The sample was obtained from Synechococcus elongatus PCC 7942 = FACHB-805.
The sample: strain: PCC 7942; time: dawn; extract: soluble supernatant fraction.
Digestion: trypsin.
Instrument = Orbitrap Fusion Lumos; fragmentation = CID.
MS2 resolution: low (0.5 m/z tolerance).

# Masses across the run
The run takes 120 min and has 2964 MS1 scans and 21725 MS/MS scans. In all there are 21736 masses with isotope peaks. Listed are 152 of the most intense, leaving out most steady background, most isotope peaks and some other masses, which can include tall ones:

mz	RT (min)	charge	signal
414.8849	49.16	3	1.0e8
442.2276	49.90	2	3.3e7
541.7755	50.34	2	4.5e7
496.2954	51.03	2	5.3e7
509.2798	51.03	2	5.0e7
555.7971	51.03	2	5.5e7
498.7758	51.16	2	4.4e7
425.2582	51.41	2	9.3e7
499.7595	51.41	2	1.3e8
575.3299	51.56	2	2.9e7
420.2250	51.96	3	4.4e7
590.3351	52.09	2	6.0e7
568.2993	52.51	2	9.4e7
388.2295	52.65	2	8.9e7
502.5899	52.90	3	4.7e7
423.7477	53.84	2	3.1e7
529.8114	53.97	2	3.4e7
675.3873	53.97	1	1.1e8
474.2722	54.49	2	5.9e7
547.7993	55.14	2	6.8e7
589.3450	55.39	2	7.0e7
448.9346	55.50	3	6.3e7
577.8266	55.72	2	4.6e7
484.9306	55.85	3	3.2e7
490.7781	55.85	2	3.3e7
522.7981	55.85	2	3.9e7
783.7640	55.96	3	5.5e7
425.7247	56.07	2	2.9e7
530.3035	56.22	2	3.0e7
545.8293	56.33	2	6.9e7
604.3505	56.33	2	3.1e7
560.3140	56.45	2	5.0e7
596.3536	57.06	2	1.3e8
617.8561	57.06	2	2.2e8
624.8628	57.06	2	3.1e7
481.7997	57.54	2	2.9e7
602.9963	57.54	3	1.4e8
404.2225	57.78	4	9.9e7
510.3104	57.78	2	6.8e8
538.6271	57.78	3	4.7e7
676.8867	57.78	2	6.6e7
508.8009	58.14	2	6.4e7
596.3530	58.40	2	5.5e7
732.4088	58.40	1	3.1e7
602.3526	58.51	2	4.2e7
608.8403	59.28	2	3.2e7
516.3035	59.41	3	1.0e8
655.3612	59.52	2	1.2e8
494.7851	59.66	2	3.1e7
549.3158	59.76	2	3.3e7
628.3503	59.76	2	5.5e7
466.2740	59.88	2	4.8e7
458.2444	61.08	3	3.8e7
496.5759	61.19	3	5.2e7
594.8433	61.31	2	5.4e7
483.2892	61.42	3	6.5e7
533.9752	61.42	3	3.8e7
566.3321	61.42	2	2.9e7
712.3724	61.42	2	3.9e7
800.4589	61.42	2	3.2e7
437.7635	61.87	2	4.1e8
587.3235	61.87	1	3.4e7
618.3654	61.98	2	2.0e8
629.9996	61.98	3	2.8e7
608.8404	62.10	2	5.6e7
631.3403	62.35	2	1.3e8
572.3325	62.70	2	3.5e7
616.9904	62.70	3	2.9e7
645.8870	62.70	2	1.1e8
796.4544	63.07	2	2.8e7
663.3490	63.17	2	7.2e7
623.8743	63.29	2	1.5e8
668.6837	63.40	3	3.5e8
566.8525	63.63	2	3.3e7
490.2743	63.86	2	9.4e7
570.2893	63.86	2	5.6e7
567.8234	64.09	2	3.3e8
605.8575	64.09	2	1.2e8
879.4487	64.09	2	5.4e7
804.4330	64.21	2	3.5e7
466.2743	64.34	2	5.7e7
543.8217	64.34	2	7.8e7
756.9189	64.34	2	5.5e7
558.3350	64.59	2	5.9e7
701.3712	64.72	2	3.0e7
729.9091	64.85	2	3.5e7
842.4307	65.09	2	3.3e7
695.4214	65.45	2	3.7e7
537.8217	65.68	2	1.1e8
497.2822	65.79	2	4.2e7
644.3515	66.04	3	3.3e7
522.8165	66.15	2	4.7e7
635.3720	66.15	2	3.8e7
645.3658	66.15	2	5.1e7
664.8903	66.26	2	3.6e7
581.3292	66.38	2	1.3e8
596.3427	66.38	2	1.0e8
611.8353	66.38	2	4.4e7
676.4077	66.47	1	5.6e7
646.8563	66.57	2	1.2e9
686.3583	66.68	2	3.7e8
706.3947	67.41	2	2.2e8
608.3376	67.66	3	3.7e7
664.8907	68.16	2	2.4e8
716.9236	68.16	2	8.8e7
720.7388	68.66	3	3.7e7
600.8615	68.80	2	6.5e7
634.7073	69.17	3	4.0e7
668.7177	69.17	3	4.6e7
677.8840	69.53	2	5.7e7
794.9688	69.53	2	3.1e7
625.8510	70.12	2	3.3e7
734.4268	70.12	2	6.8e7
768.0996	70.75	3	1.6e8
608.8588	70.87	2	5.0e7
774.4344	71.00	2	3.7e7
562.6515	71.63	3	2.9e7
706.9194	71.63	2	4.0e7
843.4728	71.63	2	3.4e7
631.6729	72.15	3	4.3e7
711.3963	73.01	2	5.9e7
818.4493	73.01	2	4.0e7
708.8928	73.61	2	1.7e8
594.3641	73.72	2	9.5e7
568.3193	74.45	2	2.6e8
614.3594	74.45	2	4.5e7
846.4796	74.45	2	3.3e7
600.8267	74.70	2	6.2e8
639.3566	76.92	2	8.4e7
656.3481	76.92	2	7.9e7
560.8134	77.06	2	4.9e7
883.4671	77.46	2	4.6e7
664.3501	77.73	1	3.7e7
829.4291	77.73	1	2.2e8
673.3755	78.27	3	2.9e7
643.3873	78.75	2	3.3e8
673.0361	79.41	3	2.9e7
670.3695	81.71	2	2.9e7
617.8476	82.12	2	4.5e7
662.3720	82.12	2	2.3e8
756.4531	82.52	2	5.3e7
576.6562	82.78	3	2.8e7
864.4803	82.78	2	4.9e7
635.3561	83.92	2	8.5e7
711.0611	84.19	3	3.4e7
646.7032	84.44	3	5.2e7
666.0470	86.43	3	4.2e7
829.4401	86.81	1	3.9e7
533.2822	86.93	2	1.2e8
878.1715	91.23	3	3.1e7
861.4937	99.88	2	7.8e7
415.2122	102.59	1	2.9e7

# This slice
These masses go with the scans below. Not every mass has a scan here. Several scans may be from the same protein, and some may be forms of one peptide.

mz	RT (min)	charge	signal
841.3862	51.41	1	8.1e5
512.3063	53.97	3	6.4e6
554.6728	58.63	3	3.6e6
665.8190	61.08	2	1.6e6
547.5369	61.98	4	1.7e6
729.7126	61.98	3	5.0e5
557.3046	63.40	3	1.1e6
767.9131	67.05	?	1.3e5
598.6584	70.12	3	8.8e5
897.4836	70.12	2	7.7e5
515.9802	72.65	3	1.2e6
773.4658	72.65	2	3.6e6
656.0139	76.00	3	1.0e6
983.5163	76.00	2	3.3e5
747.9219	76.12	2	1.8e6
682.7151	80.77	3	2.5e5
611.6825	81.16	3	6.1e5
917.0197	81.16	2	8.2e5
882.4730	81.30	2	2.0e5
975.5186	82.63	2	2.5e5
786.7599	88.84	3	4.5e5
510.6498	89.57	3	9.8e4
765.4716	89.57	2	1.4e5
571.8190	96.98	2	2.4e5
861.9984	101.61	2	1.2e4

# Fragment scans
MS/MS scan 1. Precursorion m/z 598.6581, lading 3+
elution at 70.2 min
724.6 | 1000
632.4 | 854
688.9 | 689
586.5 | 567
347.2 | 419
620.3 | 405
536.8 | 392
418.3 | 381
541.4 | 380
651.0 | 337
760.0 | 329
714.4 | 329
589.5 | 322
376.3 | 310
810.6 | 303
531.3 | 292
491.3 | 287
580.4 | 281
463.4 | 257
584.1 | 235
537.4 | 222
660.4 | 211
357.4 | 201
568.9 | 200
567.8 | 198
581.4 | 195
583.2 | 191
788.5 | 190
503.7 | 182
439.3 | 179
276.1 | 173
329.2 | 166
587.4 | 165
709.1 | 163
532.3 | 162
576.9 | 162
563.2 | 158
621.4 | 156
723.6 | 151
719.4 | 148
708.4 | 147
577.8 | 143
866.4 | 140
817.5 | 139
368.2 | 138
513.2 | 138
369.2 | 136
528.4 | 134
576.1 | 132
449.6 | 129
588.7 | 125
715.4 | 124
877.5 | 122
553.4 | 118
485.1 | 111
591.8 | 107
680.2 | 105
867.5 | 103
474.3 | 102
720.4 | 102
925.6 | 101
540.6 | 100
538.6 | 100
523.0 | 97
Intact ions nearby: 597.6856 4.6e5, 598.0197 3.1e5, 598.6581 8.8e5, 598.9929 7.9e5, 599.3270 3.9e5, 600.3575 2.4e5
Peak labels: 276.1 y2; 347.2 y3; 418.3 y4; 531.3 y5; 660.4 y6; 788.5 y7; 586.5 b4; 714.4 b5; 877.5 b6; 567.8 b8²⁺; 632.4 b9²⁺; 688.9 b10²⁺; 724.6 b11²⁺; 760.0 b12²⁺; 810.6 b13²⁺; 329.2 y3-H2O; 587.4 b4 isotope; 715.4 b5 isotope
Candidate: [TMT6plex]-ALTAQYEQELAATR
Certainty: 0.99
Protein: ATP synthase subunit b' (atpF2, Q31RF4)

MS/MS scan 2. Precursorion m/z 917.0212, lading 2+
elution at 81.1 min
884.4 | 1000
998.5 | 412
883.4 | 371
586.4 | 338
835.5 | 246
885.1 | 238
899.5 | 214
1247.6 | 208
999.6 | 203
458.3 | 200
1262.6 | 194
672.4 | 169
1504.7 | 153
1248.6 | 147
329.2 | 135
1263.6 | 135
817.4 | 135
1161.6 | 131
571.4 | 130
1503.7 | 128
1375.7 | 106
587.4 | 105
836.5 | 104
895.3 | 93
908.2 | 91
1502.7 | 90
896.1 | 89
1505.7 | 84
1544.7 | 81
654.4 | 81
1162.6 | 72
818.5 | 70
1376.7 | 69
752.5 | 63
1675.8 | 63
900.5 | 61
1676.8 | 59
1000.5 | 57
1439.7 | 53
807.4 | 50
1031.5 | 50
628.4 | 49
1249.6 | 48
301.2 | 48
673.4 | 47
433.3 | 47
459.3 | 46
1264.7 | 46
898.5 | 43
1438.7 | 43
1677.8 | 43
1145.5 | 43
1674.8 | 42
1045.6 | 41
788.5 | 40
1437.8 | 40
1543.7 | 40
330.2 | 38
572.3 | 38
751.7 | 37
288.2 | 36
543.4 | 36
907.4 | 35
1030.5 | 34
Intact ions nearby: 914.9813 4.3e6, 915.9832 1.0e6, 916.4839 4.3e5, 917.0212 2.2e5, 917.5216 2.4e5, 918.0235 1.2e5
Peak labels: 586.4 y5; 788.5 y7; 998.5 y9; 1161.6 y10; 1262.6 y11; 1375.7 y12; 1504.7 y13; 329.2 b1; 458.3 b2; 571.4 b3; 672.4 b4; 835.5 b5; 1045.6 b7; 1247.6 b9; 654.4 b4-H2O; 817.4 b5-H2O; 301.2 a1; 543.4 a3; 807.4 a5; 908.2 prec-H2O²⁺; 459.3 b2 isotope; 572.3 b3 isotope; 587.4 y5 isotope; 673.4 b4 isotope; 818.5 b5-H2O isotope; 836.5 b5 isotope; 999.6 y9 isotope; 1162.6 y10 isotope; 1248.6 b9 isotope; 1263.6 y11 isotope; 1376.7 y12 isotope; 1505.7 y13 isotope
Candidate: [TMT6plex]-VEITYPLSDIQAVR
Certainty: 0.99
Protein: Photosystem I assembly protein Ycf4 (ycf4, Q31QI3)

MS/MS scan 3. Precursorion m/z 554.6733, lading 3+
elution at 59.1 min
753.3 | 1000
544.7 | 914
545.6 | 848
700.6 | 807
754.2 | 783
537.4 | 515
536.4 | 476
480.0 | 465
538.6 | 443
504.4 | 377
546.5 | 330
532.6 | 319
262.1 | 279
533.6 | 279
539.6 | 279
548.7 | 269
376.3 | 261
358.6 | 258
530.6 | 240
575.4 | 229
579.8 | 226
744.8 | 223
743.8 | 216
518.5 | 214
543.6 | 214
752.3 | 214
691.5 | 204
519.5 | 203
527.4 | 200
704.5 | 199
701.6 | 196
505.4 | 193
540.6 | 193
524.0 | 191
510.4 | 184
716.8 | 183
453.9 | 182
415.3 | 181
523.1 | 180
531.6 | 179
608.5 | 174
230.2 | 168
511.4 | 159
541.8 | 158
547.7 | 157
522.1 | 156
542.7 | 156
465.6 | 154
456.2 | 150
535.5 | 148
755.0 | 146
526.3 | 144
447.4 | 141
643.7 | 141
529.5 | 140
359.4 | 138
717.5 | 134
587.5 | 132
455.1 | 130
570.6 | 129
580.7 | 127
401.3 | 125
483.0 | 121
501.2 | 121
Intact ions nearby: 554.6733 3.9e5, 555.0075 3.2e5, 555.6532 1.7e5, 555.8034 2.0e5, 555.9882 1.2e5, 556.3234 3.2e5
Peak labels: 376.3 y1; 447.4 y2; 504.4 y3; 575.4 y4; 704.5 y5; 587.5 b1; 480.0 b4²⁺; 544.7 b5²⁺; 608.5 b7²⁺
Candidate: [TMT6plex]-K[TMT6plex]ELEEAGAK[TMT6plex]
Certainty: 0.99
Protein: Large ribosomal subunit protein bL12 (rplL, Q31QK6)

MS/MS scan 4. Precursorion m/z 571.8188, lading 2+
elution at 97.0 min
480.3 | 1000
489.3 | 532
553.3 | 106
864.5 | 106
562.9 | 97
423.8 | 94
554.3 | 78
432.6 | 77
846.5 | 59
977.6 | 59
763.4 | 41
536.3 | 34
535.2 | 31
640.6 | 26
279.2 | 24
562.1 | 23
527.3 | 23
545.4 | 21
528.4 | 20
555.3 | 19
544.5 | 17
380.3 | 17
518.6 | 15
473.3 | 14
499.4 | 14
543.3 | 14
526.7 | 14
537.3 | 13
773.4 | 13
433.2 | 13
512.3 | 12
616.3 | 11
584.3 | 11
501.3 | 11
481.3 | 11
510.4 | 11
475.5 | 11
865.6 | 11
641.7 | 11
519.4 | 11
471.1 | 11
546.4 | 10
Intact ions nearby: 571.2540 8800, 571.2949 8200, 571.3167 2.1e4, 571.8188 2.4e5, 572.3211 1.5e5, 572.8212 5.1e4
Peak labels: 279.2 y2; 527.3 y4; 763.4 b5; 864.5 b6; 977.6 b7; 846.5 b6-H2O; 562.9 prec-H2O²⁺; 865.6 b6 isotope
Candidate: [TMT6plex]-ADLSFTLF
Certainty: 0.80
Next best: something unlisted (confidence 0.20)
Protein: PKHD-type hydroxylase Synpcc7942_0015 (Synpcc7942_0015, Q31SC2), if the peptide is right

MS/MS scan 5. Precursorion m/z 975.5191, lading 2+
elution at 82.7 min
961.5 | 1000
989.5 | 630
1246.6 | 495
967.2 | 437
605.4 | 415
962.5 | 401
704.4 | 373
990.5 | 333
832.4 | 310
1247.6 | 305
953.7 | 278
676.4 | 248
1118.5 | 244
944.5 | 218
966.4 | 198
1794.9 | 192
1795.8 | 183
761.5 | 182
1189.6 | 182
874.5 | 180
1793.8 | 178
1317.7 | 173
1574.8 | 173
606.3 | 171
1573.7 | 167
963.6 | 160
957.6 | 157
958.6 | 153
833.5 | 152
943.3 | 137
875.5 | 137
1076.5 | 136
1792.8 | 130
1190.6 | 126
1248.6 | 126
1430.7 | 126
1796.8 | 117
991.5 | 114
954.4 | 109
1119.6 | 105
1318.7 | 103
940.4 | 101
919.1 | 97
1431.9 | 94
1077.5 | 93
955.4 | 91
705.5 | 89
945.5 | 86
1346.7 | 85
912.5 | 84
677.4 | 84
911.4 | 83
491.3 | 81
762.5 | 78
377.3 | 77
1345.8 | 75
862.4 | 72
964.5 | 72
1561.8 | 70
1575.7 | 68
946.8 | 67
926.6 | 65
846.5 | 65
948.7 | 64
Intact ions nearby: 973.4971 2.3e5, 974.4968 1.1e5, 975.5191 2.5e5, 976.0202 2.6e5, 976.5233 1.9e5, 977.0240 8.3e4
Peak labels: 832.4 y7; 961.5 y8; 1076.5 y9; 1246.6 y11; 1345.8 y12; 1573.7 y15; 377.3 b1; 491.3 b3; 605.4 b4; 704.4 b5; 874.5 b7; 989.5 b8; 1118.5 b9; 1317.7 b11; 1430.7 b12; 1561.8 b13; 944.5 y8-NH3; 676.4 a5; 846.5 a7; 761.5 y6 or b6; 1189.6 y10 or b10; 966.4 prec-H2O²⁺; 606.3 b4 isotope; 705.5 b5 isotope; 833.5 y7 isotope; 945.5 y8-NH3 isotope; 962.5 y8 isotope; 990.5 b8 isotope; 1077.5 y9 isotope; 1119.6 b9 isotope; 1247.6 y11 isotope; 1318.7 b11 isotope; 1431.9 b12 isotope; 1574.8 y15 isotope
Candidate: [TMT6plex]-FGGNVGLDEAQIMTLR
Certainty: 0.99
Protein: Pentapeptide repeat (Synpcc7942_0415, Q31R72)

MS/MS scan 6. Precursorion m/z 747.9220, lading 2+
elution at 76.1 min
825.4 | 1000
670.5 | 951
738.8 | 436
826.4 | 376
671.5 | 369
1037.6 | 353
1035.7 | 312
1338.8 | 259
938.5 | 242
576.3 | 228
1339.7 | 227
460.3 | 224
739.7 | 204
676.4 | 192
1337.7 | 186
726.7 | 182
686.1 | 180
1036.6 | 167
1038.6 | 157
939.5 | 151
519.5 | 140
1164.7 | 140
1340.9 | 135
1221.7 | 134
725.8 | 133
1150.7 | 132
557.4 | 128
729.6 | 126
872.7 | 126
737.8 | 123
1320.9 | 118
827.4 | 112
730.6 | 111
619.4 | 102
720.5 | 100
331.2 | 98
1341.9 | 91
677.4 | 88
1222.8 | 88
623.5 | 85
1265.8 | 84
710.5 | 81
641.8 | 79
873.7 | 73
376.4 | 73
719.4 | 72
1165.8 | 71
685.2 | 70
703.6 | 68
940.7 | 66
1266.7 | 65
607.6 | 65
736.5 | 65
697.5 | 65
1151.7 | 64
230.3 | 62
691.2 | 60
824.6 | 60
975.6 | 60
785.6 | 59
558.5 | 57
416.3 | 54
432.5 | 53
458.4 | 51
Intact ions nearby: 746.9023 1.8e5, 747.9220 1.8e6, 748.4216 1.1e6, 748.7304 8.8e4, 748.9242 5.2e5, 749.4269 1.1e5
Peak labels: 458.4 y4; 557.4 y5; 670.5 y6; 785.6 y7; 872.7 y8; 1035.7 y9; 1164.7 y10; 331.2 b1; 460.3 b2; 623.5 b3; 710.5 b4; 825.4 b5; 938.5 b6; 1037.6 b7; 1150.7 b8; 1221.7 b9; 738.8 prec-H2O²⁺; 558.5 y5 isotope; 671.5 y6 isotope; 826.4 b5 isotope; 873.7 y8 isotope; 939.5 b6 isotope; 1036.6 y9 isotope; 1038.6 b7 isotope; 1151.7 b8 isotope; 1165.8 y10 isotope; 1222.8 b9 isotope
Candidate: [TMT6plex]-TEYSDLVLAVR
Certainty: 0.99
Protein: Gamma-glutamyl phosphate reductase (proA, Q31KX4)

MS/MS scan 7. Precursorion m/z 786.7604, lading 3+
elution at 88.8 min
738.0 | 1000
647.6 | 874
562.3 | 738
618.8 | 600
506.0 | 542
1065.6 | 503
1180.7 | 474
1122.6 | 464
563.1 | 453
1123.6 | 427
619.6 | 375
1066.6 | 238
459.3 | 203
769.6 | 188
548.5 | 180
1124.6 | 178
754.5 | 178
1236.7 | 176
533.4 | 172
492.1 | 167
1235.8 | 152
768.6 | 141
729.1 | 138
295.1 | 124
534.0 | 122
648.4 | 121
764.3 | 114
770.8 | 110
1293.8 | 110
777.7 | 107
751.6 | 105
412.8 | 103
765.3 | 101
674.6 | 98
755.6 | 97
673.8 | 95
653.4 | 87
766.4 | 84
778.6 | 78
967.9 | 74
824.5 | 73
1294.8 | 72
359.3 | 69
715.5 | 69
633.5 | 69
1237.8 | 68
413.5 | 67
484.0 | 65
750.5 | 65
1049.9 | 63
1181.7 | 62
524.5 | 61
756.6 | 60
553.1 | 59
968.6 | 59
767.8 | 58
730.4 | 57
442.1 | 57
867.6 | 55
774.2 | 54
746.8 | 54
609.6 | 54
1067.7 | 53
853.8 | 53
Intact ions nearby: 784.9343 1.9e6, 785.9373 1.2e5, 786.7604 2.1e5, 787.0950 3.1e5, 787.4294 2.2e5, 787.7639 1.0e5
Peak labels: 653.4 y5; 754.5 y6; 867.6 y7; 968.6 y8; 1065.6 y9; 1122.6 y10; 1235.8 y11; 824.5 b6; 412.8 b6²⁺; 506.0 b7²⁺; 1236.7 b9; 1293.8 b10; 647.6 b10²⁺; 853.8 b14²⁺; 967.9 b16²⁺; 533.4 y9²⁺ or b3-H2O; 618.8 b9²⁺ or y11²⁺; 755.6 y6 isotope; 1066.6 y9 isotope; 1237.8 b9 isotope; 1294.8 b10 isotope
Candidate: [TMT6plex]-IHAASDWILGPTLTDLYSR
Certainty: 0.99
Protein: Dihydroorotase (Synpcc7942_0486, Q31R01)

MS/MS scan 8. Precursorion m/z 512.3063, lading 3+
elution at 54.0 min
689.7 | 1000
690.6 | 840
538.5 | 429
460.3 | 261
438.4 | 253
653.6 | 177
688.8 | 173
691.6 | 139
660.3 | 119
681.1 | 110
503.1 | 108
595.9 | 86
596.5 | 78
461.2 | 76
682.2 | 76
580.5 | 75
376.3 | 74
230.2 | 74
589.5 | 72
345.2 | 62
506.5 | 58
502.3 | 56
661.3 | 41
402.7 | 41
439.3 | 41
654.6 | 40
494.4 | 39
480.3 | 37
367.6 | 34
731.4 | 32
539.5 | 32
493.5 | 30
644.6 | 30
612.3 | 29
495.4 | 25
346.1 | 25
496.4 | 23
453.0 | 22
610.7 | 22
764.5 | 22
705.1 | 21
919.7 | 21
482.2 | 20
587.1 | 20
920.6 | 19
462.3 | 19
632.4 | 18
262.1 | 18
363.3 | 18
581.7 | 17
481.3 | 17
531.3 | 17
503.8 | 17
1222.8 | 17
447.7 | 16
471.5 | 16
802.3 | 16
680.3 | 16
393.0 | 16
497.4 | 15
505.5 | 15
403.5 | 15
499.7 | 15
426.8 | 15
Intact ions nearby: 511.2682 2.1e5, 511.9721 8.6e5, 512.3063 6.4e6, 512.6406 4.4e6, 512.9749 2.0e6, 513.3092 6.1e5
Peak labels: 376.3 y1; 438.4 y4²⁺; 538.5 y6²⁺; 595.9 y7²⁺; 345.2 b1; 460.3 b2; 660.3 b4; 731.4 b5; 580.5 b7²⁺; 503.1 y5²⁺ or a3; 506.5 prec-H2O³⁺; 461.2 b2 isotope; 661.3 b4 isotope
Candidate: [TMT6plex]-DDAEAAK[TMT6plex]K[TMT6plex]
Certainty: 0.99
Protein: Large ribosomal subunit protein bL12 (rplL, Q31QK6)

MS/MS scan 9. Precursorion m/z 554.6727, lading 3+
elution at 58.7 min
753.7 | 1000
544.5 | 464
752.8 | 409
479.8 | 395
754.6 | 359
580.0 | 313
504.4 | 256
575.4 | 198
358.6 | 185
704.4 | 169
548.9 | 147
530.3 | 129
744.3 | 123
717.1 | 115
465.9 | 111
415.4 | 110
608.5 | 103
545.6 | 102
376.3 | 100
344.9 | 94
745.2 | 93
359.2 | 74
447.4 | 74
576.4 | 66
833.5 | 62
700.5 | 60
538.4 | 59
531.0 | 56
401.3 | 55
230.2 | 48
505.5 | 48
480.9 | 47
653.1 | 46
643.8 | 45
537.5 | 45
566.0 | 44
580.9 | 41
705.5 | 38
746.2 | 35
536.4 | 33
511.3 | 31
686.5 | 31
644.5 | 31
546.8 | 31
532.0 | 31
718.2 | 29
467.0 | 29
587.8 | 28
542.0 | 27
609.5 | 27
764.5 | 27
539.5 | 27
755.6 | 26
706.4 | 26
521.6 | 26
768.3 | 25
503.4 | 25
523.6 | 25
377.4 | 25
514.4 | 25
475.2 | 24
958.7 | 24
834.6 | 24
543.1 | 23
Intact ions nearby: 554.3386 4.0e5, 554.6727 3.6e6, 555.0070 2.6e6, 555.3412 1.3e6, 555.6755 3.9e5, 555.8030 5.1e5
Same precursor as scan 3 and at about the same time. The peaks in common include that scan's b4²⁺, b5²⁺, b7²⁺, y1, y2, y3, y4 and y5.
Peak labels: 376.3 y1; 447.4 y2; 504.4 y3; 575.4 y4; 704.4 y5; 833.5 y6; 538.4 y8²⁺; 415.4 b3²⁺; 958.7 b4; 479.8 b4²⁺; 544.5 b5²⁺; 580.0 b6²⁺; 608.5 b7²⁺; 686.5 y5-H2O; 548.9 prec-H2O³⁺; 377.4 y1 isotope; 505.5 y3 isotope; 576.4 y4 isotope; 705.5 y5 isotope; 834.6 y6 isotope
Candidate: [TMT6plex]-K[TMT6plex]ELEEAGAK[TMT6plex]
Certainty: 0.99
Protein: Large ribosomal subunit protein bL12 (rplL, Q31QK6)

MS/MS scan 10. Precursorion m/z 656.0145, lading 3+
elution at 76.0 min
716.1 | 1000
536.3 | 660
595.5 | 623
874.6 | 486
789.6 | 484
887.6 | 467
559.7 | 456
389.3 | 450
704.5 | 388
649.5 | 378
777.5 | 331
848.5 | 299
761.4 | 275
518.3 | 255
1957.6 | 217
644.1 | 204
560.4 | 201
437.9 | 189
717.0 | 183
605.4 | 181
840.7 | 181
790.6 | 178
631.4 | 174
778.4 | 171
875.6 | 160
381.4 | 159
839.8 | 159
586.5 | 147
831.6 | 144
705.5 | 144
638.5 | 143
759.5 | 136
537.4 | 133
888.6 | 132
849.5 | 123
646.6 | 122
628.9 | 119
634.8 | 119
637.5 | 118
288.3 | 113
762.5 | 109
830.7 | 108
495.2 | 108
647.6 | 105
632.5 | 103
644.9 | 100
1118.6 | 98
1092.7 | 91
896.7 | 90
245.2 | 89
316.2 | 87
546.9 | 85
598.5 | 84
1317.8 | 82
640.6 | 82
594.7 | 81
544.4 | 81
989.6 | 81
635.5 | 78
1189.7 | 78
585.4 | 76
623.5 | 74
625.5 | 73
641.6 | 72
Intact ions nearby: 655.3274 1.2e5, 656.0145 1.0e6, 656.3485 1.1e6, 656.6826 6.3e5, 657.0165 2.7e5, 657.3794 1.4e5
Compared with scan 5, the neutral mass is about 16.00 Da heavier. Shared peaks include that scan's b4, b5, b7, b8, b9 and b11. Shifted by that mass: scan 5's y7 to 848.5, y9 to 1092.7.
Peak labels: 288.3 y2; 389.3 y3; 536.3 y4; 649.5 y5; 777.5 y6; 848.5 y7; 1092.7 y9; 546.9 y9²⁺; 605.4 b4; 704.5 b5; 761.4 b6; 381.4 b6²⁺; 874.6 b7; 437.9 b7²⁺; 989.6 b8; 495.2 b8²⁺; 1118.6 b9; 559.7 b9²⁺; 1189.7 b10; 595.5 b10²⁺; 1317.8 b11; 716.1 b12²⁺; 789.6 b13²⁺; 839.8 b14²⁺; 896.7 b15²⁺; 518.3 y4-H2O; 631.4 y5-H2O; 759.5 y6-H2O; 586.5 b10-H2O²⁺; 887.6 b15-H2O²⁺; 537.4 y4 isotope; 705.5 b5 isotope; 762.5 b6 isotope; 778.4 y6 isotope; 849.5 y7 isotope; 875.6 b7 isotope
Candidate: [TMT6plex]-FGGNVGLDEAQIM[Oxidation]TLR
Certainty: 0.99
Protein: Pentapeptide repeat (Synpcc7942_0415, Q31R72)

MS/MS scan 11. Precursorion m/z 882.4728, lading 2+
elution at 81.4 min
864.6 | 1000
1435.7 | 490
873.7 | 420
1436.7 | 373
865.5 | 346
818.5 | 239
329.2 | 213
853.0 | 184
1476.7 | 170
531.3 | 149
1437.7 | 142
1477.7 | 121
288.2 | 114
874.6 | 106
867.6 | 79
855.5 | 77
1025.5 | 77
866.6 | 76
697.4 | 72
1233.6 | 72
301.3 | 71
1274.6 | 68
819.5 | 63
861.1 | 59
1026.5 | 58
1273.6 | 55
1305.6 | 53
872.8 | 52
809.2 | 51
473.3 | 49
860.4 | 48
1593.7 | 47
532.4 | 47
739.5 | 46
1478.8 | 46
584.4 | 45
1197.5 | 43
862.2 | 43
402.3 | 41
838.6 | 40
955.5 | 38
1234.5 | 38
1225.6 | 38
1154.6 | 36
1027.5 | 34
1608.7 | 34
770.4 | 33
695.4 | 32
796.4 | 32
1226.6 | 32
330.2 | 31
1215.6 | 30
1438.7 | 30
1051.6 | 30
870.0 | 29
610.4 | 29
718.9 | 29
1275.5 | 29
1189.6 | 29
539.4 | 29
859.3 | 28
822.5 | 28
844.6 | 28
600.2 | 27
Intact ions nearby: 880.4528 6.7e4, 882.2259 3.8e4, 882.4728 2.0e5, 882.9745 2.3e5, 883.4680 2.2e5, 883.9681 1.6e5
Peak labels: -
Candidate: not identified

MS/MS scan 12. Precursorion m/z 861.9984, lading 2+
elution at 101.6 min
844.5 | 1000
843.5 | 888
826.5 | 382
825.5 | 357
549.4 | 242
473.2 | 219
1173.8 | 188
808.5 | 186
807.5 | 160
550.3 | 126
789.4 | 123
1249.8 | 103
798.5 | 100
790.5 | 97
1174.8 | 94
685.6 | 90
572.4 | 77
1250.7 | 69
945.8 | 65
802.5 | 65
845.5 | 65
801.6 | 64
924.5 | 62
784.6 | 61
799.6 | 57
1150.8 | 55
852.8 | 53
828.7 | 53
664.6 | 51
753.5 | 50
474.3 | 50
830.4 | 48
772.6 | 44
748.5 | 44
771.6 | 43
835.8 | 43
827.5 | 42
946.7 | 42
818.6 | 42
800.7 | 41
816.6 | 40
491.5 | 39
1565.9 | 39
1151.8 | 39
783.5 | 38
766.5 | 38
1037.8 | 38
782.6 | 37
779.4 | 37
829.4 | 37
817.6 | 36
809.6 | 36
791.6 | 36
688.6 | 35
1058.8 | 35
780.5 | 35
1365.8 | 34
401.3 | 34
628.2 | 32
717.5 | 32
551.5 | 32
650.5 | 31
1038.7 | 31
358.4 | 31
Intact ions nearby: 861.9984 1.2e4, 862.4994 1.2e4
Peak labels: 549.4 y4; 924.5 y7; 1037.8 y8; 1150.8 y9; 1249.8 y10; 358.4 b1; 473.2 b2; 572.4 b3; 685.6 b4; 798.5 b5; 945.8 b6; 1058.8 b7; 1173.8 b8; 474.3 b2 isotope; 799.6 b5 isotope; 946.7 b6 isotope; 1038.7 y8 isotope; 1151.8 y9 isotope; 1174.8 b8 isotope; 1250.7 y10 isotope
Candidate: [TMT6plex]-QDVLLFIDNIFR via the M+1 peak
Certainty: 0.35
Next best: [TMT6plex]-GWVLVLHDVTAQR (confidence 0.30); something unlisted (confidence 0.35)
More than one sequence is compatible with the scan.
Protein: ATP synthase subunit beta (atpD, Q31KS4), if the peptide is right

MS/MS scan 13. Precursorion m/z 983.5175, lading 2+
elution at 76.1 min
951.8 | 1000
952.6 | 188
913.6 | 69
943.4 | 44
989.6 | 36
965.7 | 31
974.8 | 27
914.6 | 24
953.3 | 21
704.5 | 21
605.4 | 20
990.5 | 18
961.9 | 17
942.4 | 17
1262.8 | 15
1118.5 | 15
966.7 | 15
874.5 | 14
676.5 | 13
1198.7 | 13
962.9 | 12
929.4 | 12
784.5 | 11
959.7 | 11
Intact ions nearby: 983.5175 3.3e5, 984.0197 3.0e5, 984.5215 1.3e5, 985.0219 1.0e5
Peak labels: 704.5 b5; 989.6 b8; 974.8 prec-H2O²⁺; 990.5 b8 isotope
Candidate: [TMT6plex]-FGGNVGLDEAQIM[Oxidation]TLR
Certainty: 0.90
Protein: Pentapeptide repeat (Synpcc7942_0415, Q31R72)

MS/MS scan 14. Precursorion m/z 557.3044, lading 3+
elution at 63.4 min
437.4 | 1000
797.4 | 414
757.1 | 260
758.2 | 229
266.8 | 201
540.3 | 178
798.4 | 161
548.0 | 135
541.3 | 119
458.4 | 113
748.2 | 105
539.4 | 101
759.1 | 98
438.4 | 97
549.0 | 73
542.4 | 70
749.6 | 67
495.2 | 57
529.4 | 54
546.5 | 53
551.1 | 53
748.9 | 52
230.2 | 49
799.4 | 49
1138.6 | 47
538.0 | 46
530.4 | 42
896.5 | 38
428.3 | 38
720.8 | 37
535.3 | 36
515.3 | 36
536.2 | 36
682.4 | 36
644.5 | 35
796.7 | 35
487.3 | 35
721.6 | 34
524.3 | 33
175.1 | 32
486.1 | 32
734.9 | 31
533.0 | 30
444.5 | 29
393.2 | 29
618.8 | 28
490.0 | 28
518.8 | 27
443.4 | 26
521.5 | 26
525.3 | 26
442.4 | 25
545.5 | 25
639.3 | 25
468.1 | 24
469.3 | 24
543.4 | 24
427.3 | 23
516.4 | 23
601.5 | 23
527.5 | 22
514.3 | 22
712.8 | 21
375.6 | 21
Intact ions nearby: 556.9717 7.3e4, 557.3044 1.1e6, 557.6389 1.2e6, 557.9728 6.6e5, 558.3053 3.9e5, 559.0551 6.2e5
Peak labels: 175.1 y1; 266.8 y2²⁺; 437.4 y5²⁺; 393.2 b1; 682.4 b3; 797.4 b4; 896.5 b5; 1138.6 b7; 748.2 b8²⁺; 535.3 b2-H2O; 798.4 b4 isotope
Candidate: [TMT6plex]-YC[Carbamidomethyl]EDVLEK[TMT6plex]R
Certainty: 0.99
Protein: YCII-related domain-containing protein (Synpcc7942_0544, Q31QU3)

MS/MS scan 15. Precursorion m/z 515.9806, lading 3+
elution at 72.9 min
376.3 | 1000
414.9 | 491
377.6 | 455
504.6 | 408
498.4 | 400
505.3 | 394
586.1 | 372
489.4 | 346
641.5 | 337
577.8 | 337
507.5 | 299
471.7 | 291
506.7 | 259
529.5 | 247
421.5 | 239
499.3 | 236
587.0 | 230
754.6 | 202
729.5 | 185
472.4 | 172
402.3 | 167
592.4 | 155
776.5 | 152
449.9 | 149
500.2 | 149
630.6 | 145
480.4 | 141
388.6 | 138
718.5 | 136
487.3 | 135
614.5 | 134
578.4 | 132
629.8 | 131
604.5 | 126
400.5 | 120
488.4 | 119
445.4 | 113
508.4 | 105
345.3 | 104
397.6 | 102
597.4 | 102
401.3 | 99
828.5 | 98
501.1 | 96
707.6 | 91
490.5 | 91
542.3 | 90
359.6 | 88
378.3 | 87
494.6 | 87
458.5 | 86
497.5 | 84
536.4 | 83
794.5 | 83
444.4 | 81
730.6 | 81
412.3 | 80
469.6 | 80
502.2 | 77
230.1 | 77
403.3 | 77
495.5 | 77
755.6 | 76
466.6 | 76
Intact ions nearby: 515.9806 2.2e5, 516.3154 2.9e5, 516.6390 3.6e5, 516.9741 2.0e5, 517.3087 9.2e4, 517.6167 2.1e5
Peak labels: 376.3 y1; 489.4 y2; 604.5 y3; 718.5 y4; 466.6 y6²⁺; 402.3 b2; 614.5 b4; 729.5 b5; 828.5 b6; 414.9 b6²⁺; 529.5 b8²⁺; 586.1 b9²⁺; 487.3 a3; 490.5 y2 isotope; 730.6 b5 isotope
Candidate: [TMT6plex]-TAIVDVNDLK[TMT6plex]
Certainty: 0.99
Protein: F420-0:Gamma-glutamyl ligase (Synpcc7942_2400, Q31KI9)

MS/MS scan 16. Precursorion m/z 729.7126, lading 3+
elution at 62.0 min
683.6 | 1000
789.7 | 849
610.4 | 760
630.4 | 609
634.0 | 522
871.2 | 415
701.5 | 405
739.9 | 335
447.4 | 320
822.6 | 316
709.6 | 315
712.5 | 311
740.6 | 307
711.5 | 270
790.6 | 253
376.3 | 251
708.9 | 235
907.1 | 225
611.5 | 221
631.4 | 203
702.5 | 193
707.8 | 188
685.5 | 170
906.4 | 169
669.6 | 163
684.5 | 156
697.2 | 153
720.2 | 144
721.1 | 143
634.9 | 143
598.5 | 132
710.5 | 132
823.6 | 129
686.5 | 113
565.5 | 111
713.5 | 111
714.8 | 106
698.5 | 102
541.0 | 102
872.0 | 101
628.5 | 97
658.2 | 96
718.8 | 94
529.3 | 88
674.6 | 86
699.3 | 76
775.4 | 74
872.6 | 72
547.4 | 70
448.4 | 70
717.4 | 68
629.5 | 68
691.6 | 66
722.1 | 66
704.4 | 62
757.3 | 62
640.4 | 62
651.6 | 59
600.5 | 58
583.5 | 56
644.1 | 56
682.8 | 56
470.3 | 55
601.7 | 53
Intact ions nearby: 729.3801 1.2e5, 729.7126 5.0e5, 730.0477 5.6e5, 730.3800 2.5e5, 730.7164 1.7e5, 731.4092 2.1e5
Peak labels: 376.3 y1; 447.4 y2; 610.4 y3; 709.6 y4; 822.6 y5; 757.3 b4; 541.0 b7²⁺; 598.5 b8²⁺; 634.0 b9²⁺; 683.6 b10²⁺; 739.9 b11²⁺; 789.7 b12²⁺; 871.2 b13²⁺; 691.6 y4-H2O; 448.4 y2 isotope; 611.5 y3 isotope; 710.5 y4 isotope; 823.6 y5 isotope
Candidate: [TMT6plex]-HM[Oxidation]NEDHADAVLVYAK[TMT6plex]
Certainty: 0.99
Protein: DUF2470 domain-containing protein (Synpcc7942_2403, Q31KI6)

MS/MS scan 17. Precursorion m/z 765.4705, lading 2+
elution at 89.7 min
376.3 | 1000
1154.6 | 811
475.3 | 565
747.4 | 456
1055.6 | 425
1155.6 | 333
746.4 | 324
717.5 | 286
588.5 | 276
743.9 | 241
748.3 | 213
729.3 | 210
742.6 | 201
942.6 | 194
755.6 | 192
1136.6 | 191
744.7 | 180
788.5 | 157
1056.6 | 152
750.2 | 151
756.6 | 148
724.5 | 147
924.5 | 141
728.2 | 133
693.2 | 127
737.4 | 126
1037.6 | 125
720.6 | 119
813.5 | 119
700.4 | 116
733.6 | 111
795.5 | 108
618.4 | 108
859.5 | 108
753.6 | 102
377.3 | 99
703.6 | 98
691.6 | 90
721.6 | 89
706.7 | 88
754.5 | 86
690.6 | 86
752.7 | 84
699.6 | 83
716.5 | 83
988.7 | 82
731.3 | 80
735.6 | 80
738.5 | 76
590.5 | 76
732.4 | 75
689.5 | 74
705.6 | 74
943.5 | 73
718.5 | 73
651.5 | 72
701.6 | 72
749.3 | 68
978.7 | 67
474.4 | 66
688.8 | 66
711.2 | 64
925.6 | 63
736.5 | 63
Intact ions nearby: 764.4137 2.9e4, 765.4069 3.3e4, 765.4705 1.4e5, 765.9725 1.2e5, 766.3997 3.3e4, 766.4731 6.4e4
Peak labels: 376.3 y1; 475.3 y2; 588.5 y3; 717.5 y4; 788.5 y5; 859.5 y6; 988.7 y7; 742.6 b7; 813.5 b8; 942.6 b9; 1055.6 b10; 1154.6 b11; 700.4 y4-NH3; 724.5 b7-H2O; 795.5 b8-H2O; 924.5 b9-H2O; 1037.6 b10-H2O; 1136.6 b11-H2O; 377.3 y1 isotope; 718.5 y4 isotope; 925.6 b9-H2O isotope; 943.5 b9 isotope; 1056.6 b10 isotope; 1155.6 b11 isotope
Candidate: TLTLLEAAELVK[TMT6plex]
Certainty: 0.99
Protein: Large ribosomal subunit protein bL12 (rplL, Q31QK6)

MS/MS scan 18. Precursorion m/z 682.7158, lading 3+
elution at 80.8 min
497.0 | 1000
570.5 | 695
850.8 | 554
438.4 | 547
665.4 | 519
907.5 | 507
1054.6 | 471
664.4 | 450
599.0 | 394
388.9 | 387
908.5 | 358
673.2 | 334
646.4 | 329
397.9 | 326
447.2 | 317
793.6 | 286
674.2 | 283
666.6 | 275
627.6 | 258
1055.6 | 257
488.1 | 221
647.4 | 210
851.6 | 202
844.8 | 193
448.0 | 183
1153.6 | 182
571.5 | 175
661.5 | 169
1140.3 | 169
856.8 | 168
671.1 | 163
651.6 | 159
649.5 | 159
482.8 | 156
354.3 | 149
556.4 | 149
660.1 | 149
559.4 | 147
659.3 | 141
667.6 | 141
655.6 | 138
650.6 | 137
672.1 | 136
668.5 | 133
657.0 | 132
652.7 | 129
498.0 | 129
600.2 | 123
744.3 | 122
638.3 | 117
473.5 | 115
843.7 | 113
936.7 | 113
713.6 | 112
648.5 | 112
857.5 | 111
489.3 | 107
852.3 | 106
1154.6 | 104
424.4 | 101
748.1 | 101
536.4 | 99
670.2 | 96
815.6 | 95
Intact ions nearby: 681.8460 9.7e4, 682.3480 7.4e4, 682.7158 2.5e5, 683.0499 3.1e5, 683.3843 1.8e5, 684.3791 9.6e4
Peak labels: 559.4 y5; 646.4 y6; 793.6 y7; 850.8 y8; 907.5 y9; 1054.6 y10; 1153.6 y11; 354.3 b5²⁺; 397.9 b6²⁺; 447.2 b7²⁺; 497.0 b8²⁺; 599.0 b10²⁺; 844.8 b15²⁺; 936.7 b17²⁺; 570.5 b4 or b9²⁺; 851.6 y8 isotope; 908.5 y9 isotope; 1055.6 y10 isotope; 1154.6 y11 isotope
Candidate: [TMT6plex]-IGAVHSVVFGGFSAEALR
Certainty: 0.99
Protein: Acetyl-coenzyme A synthetase (acsA, Q31NI7)

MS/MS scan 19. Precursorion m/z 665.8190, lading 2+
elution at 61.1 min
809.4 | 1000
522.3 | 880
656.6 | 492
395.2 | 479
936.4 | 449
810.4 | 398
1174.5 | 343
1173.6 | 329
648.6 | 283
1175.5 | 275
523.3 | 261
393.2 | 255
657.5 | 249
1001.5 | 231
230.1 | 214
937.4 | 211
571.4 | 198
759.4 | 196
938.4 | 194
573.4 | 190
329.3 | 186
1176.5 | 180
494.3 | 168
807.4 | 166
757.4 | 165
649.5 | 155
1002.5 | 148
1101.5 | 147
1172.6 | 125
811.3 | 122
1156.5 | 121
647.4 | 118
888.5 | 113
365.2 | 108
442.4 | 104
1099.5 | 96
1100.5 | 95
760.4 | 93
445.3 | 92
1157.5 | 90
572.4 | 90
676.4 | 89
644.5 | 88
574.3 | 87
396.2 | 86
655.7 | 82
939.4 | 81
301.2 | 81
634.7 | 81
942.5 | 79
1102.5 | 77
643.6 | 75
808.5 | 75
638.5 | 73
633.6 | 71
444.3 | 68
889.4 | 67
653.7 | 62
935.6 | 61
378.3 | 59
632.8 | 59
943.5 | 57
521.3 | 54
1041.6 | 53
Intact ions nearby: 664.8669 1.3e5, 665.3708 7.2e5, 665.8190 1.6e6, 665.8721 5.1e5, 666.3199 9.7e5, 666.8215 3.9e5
Peak labels: 395.2 y3; 809.4 y7; 938.4 y8; 393.2 b1; 522.3 b2; 676.4 b4; 807.4 b5; 936.4 b6; 1099.5 b7; 1156.5 b8; 378.3 y3-NH3; 365.2 a1; 494.3 a2; 656.6 prec-H2O²⁺; 396.2 y3 isotope; 523.3 b2 isotope; 808.5 b5 isotope; 810.4 y7 isotope; 937.4 b6 isotope; 939.4 y8 isotope; 1157.5 b8 isotope
Candidate: [TMT6plex]-YEPGMEYGR
Certainty: 0.99
Protein: PKHD-type hydroxylase Synpcc7942_0015 (Synpcc7942_0015, Q31SC2)

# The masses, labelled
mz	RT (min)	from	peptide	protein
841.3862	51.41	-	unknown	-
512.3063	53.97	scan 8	[TMT6plex]-DDAEAAK[TMT6plex]K[TMT6plex]	rplL
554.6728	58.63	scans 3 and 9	[TMT6plex]-K[TMT6plex]ELEEAGAK[TMT6plex]	rplL
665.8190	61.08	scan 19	[TMT6plex]-YEPGMEYGR	Synpcc7942_0015
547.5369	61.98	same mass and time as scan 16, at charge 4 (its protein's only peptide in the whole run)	[TMT6plex]-HM[Oxidation]NEDHADAVLVYAK[TMT6plex]	DUF2470 domain-containing protein (Q31KI6) (rests on one peptide)
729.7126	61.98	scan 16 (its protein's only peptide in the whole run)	[TMT6plex]-HM[Oxidation]NEDHADAVLVYAK[TMT6plex]	DUF2470 domain-containing protein (Q31KI6) (rests on one peptide)
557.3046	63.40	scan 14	[TMT6plex]-YC[Carbamidomethyl]EDVLEK[TMT6plex]R	YCII-related domain-containing protein (Q31QU3)
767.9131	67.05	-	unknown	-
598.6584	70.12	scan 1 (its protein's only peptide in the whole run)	[TMT6plex]-ALTAQYEQELAATR	atpF2 (rests on one peptide)
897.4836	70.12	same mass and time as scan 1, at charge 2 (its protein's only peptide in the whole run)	[TMT6plex]-ALTAQYEQELAATR	atpF2 (rests on one peptide)
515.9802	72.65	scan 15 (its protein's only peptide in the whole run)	[TMT6plex]-TAIVDVNDLK[TMT6plex]	F420-0:Gamma-glutamyl ligase (Q31KI9) (rests on one peptide)
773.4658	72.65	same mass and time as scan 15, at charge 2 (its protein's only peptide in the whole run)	[TMT6plex]-TAIVDVNDLK[TMT6plex]	F420-0:Gamma-glutamyl ligase (Q31KI9) (rests on one peptide)
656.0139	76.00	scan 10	[TMT6plex]-FGGNVGLDEAQIM[Oxidation]TLR	Pentapeptide repeat (Q31R72)
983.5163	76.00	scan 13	[TMT6plex]-FGGNVGLDEAQIM[Oxidation]TLR	Pentapeptide repeat (Q31R72)
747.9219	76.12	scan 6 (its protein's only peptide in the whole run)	[TMT6plex]-TEYSDLVLAVR	proA (rests on one peptide)
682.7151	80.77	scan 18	[TMT6plex]-IGAVHSVVFGGFSAEALR	acsA
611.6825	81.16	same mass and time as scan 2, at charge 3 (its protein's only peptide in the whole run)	[TMT6plex]-VEITYPLSDIQAVR	ycf4 (rests on one peptide)
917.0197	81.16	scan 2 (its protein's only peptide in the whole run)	[TMT6plex]-VEITYPLSDIQAVR	ycf4 (rests on one peptide)
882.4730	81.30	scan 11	unknown	-
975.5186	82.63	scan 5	[TMT6plex]-FGGNVGLDEAQIMTLR	Pentapeptide repeat (Q31R72)
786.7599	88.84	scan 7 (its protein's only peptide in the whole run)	[TMT6plex]-IHAASDWILGPTLTDLYSR	Dihydroorotase (Q31R01) (rests on one peptide)
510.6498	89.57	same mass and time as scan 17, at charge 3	TLTLLEAAELVK[TMT6plex]	rplL
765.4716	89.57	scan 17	TLTLLEAAELVK[TMT6plex]	rplL
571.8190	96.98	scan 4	[TMT6plex]-ADLSFTLF (uncertain)	Synpcc7942_0015, if the peptide is right
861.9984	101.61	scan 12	[TMT6plex]-QDVLLFIDNIFR via the M+1 peak (only a guess)	atpD, if the peptide is right

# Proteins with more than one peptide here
- Scans 3, 8, 9 and 17: 3 peptides of Large ribosomal subunit protein bL12 (rplL, Q31QK6). These scans cover residues 14-25 and 109-124 of its 128 residues.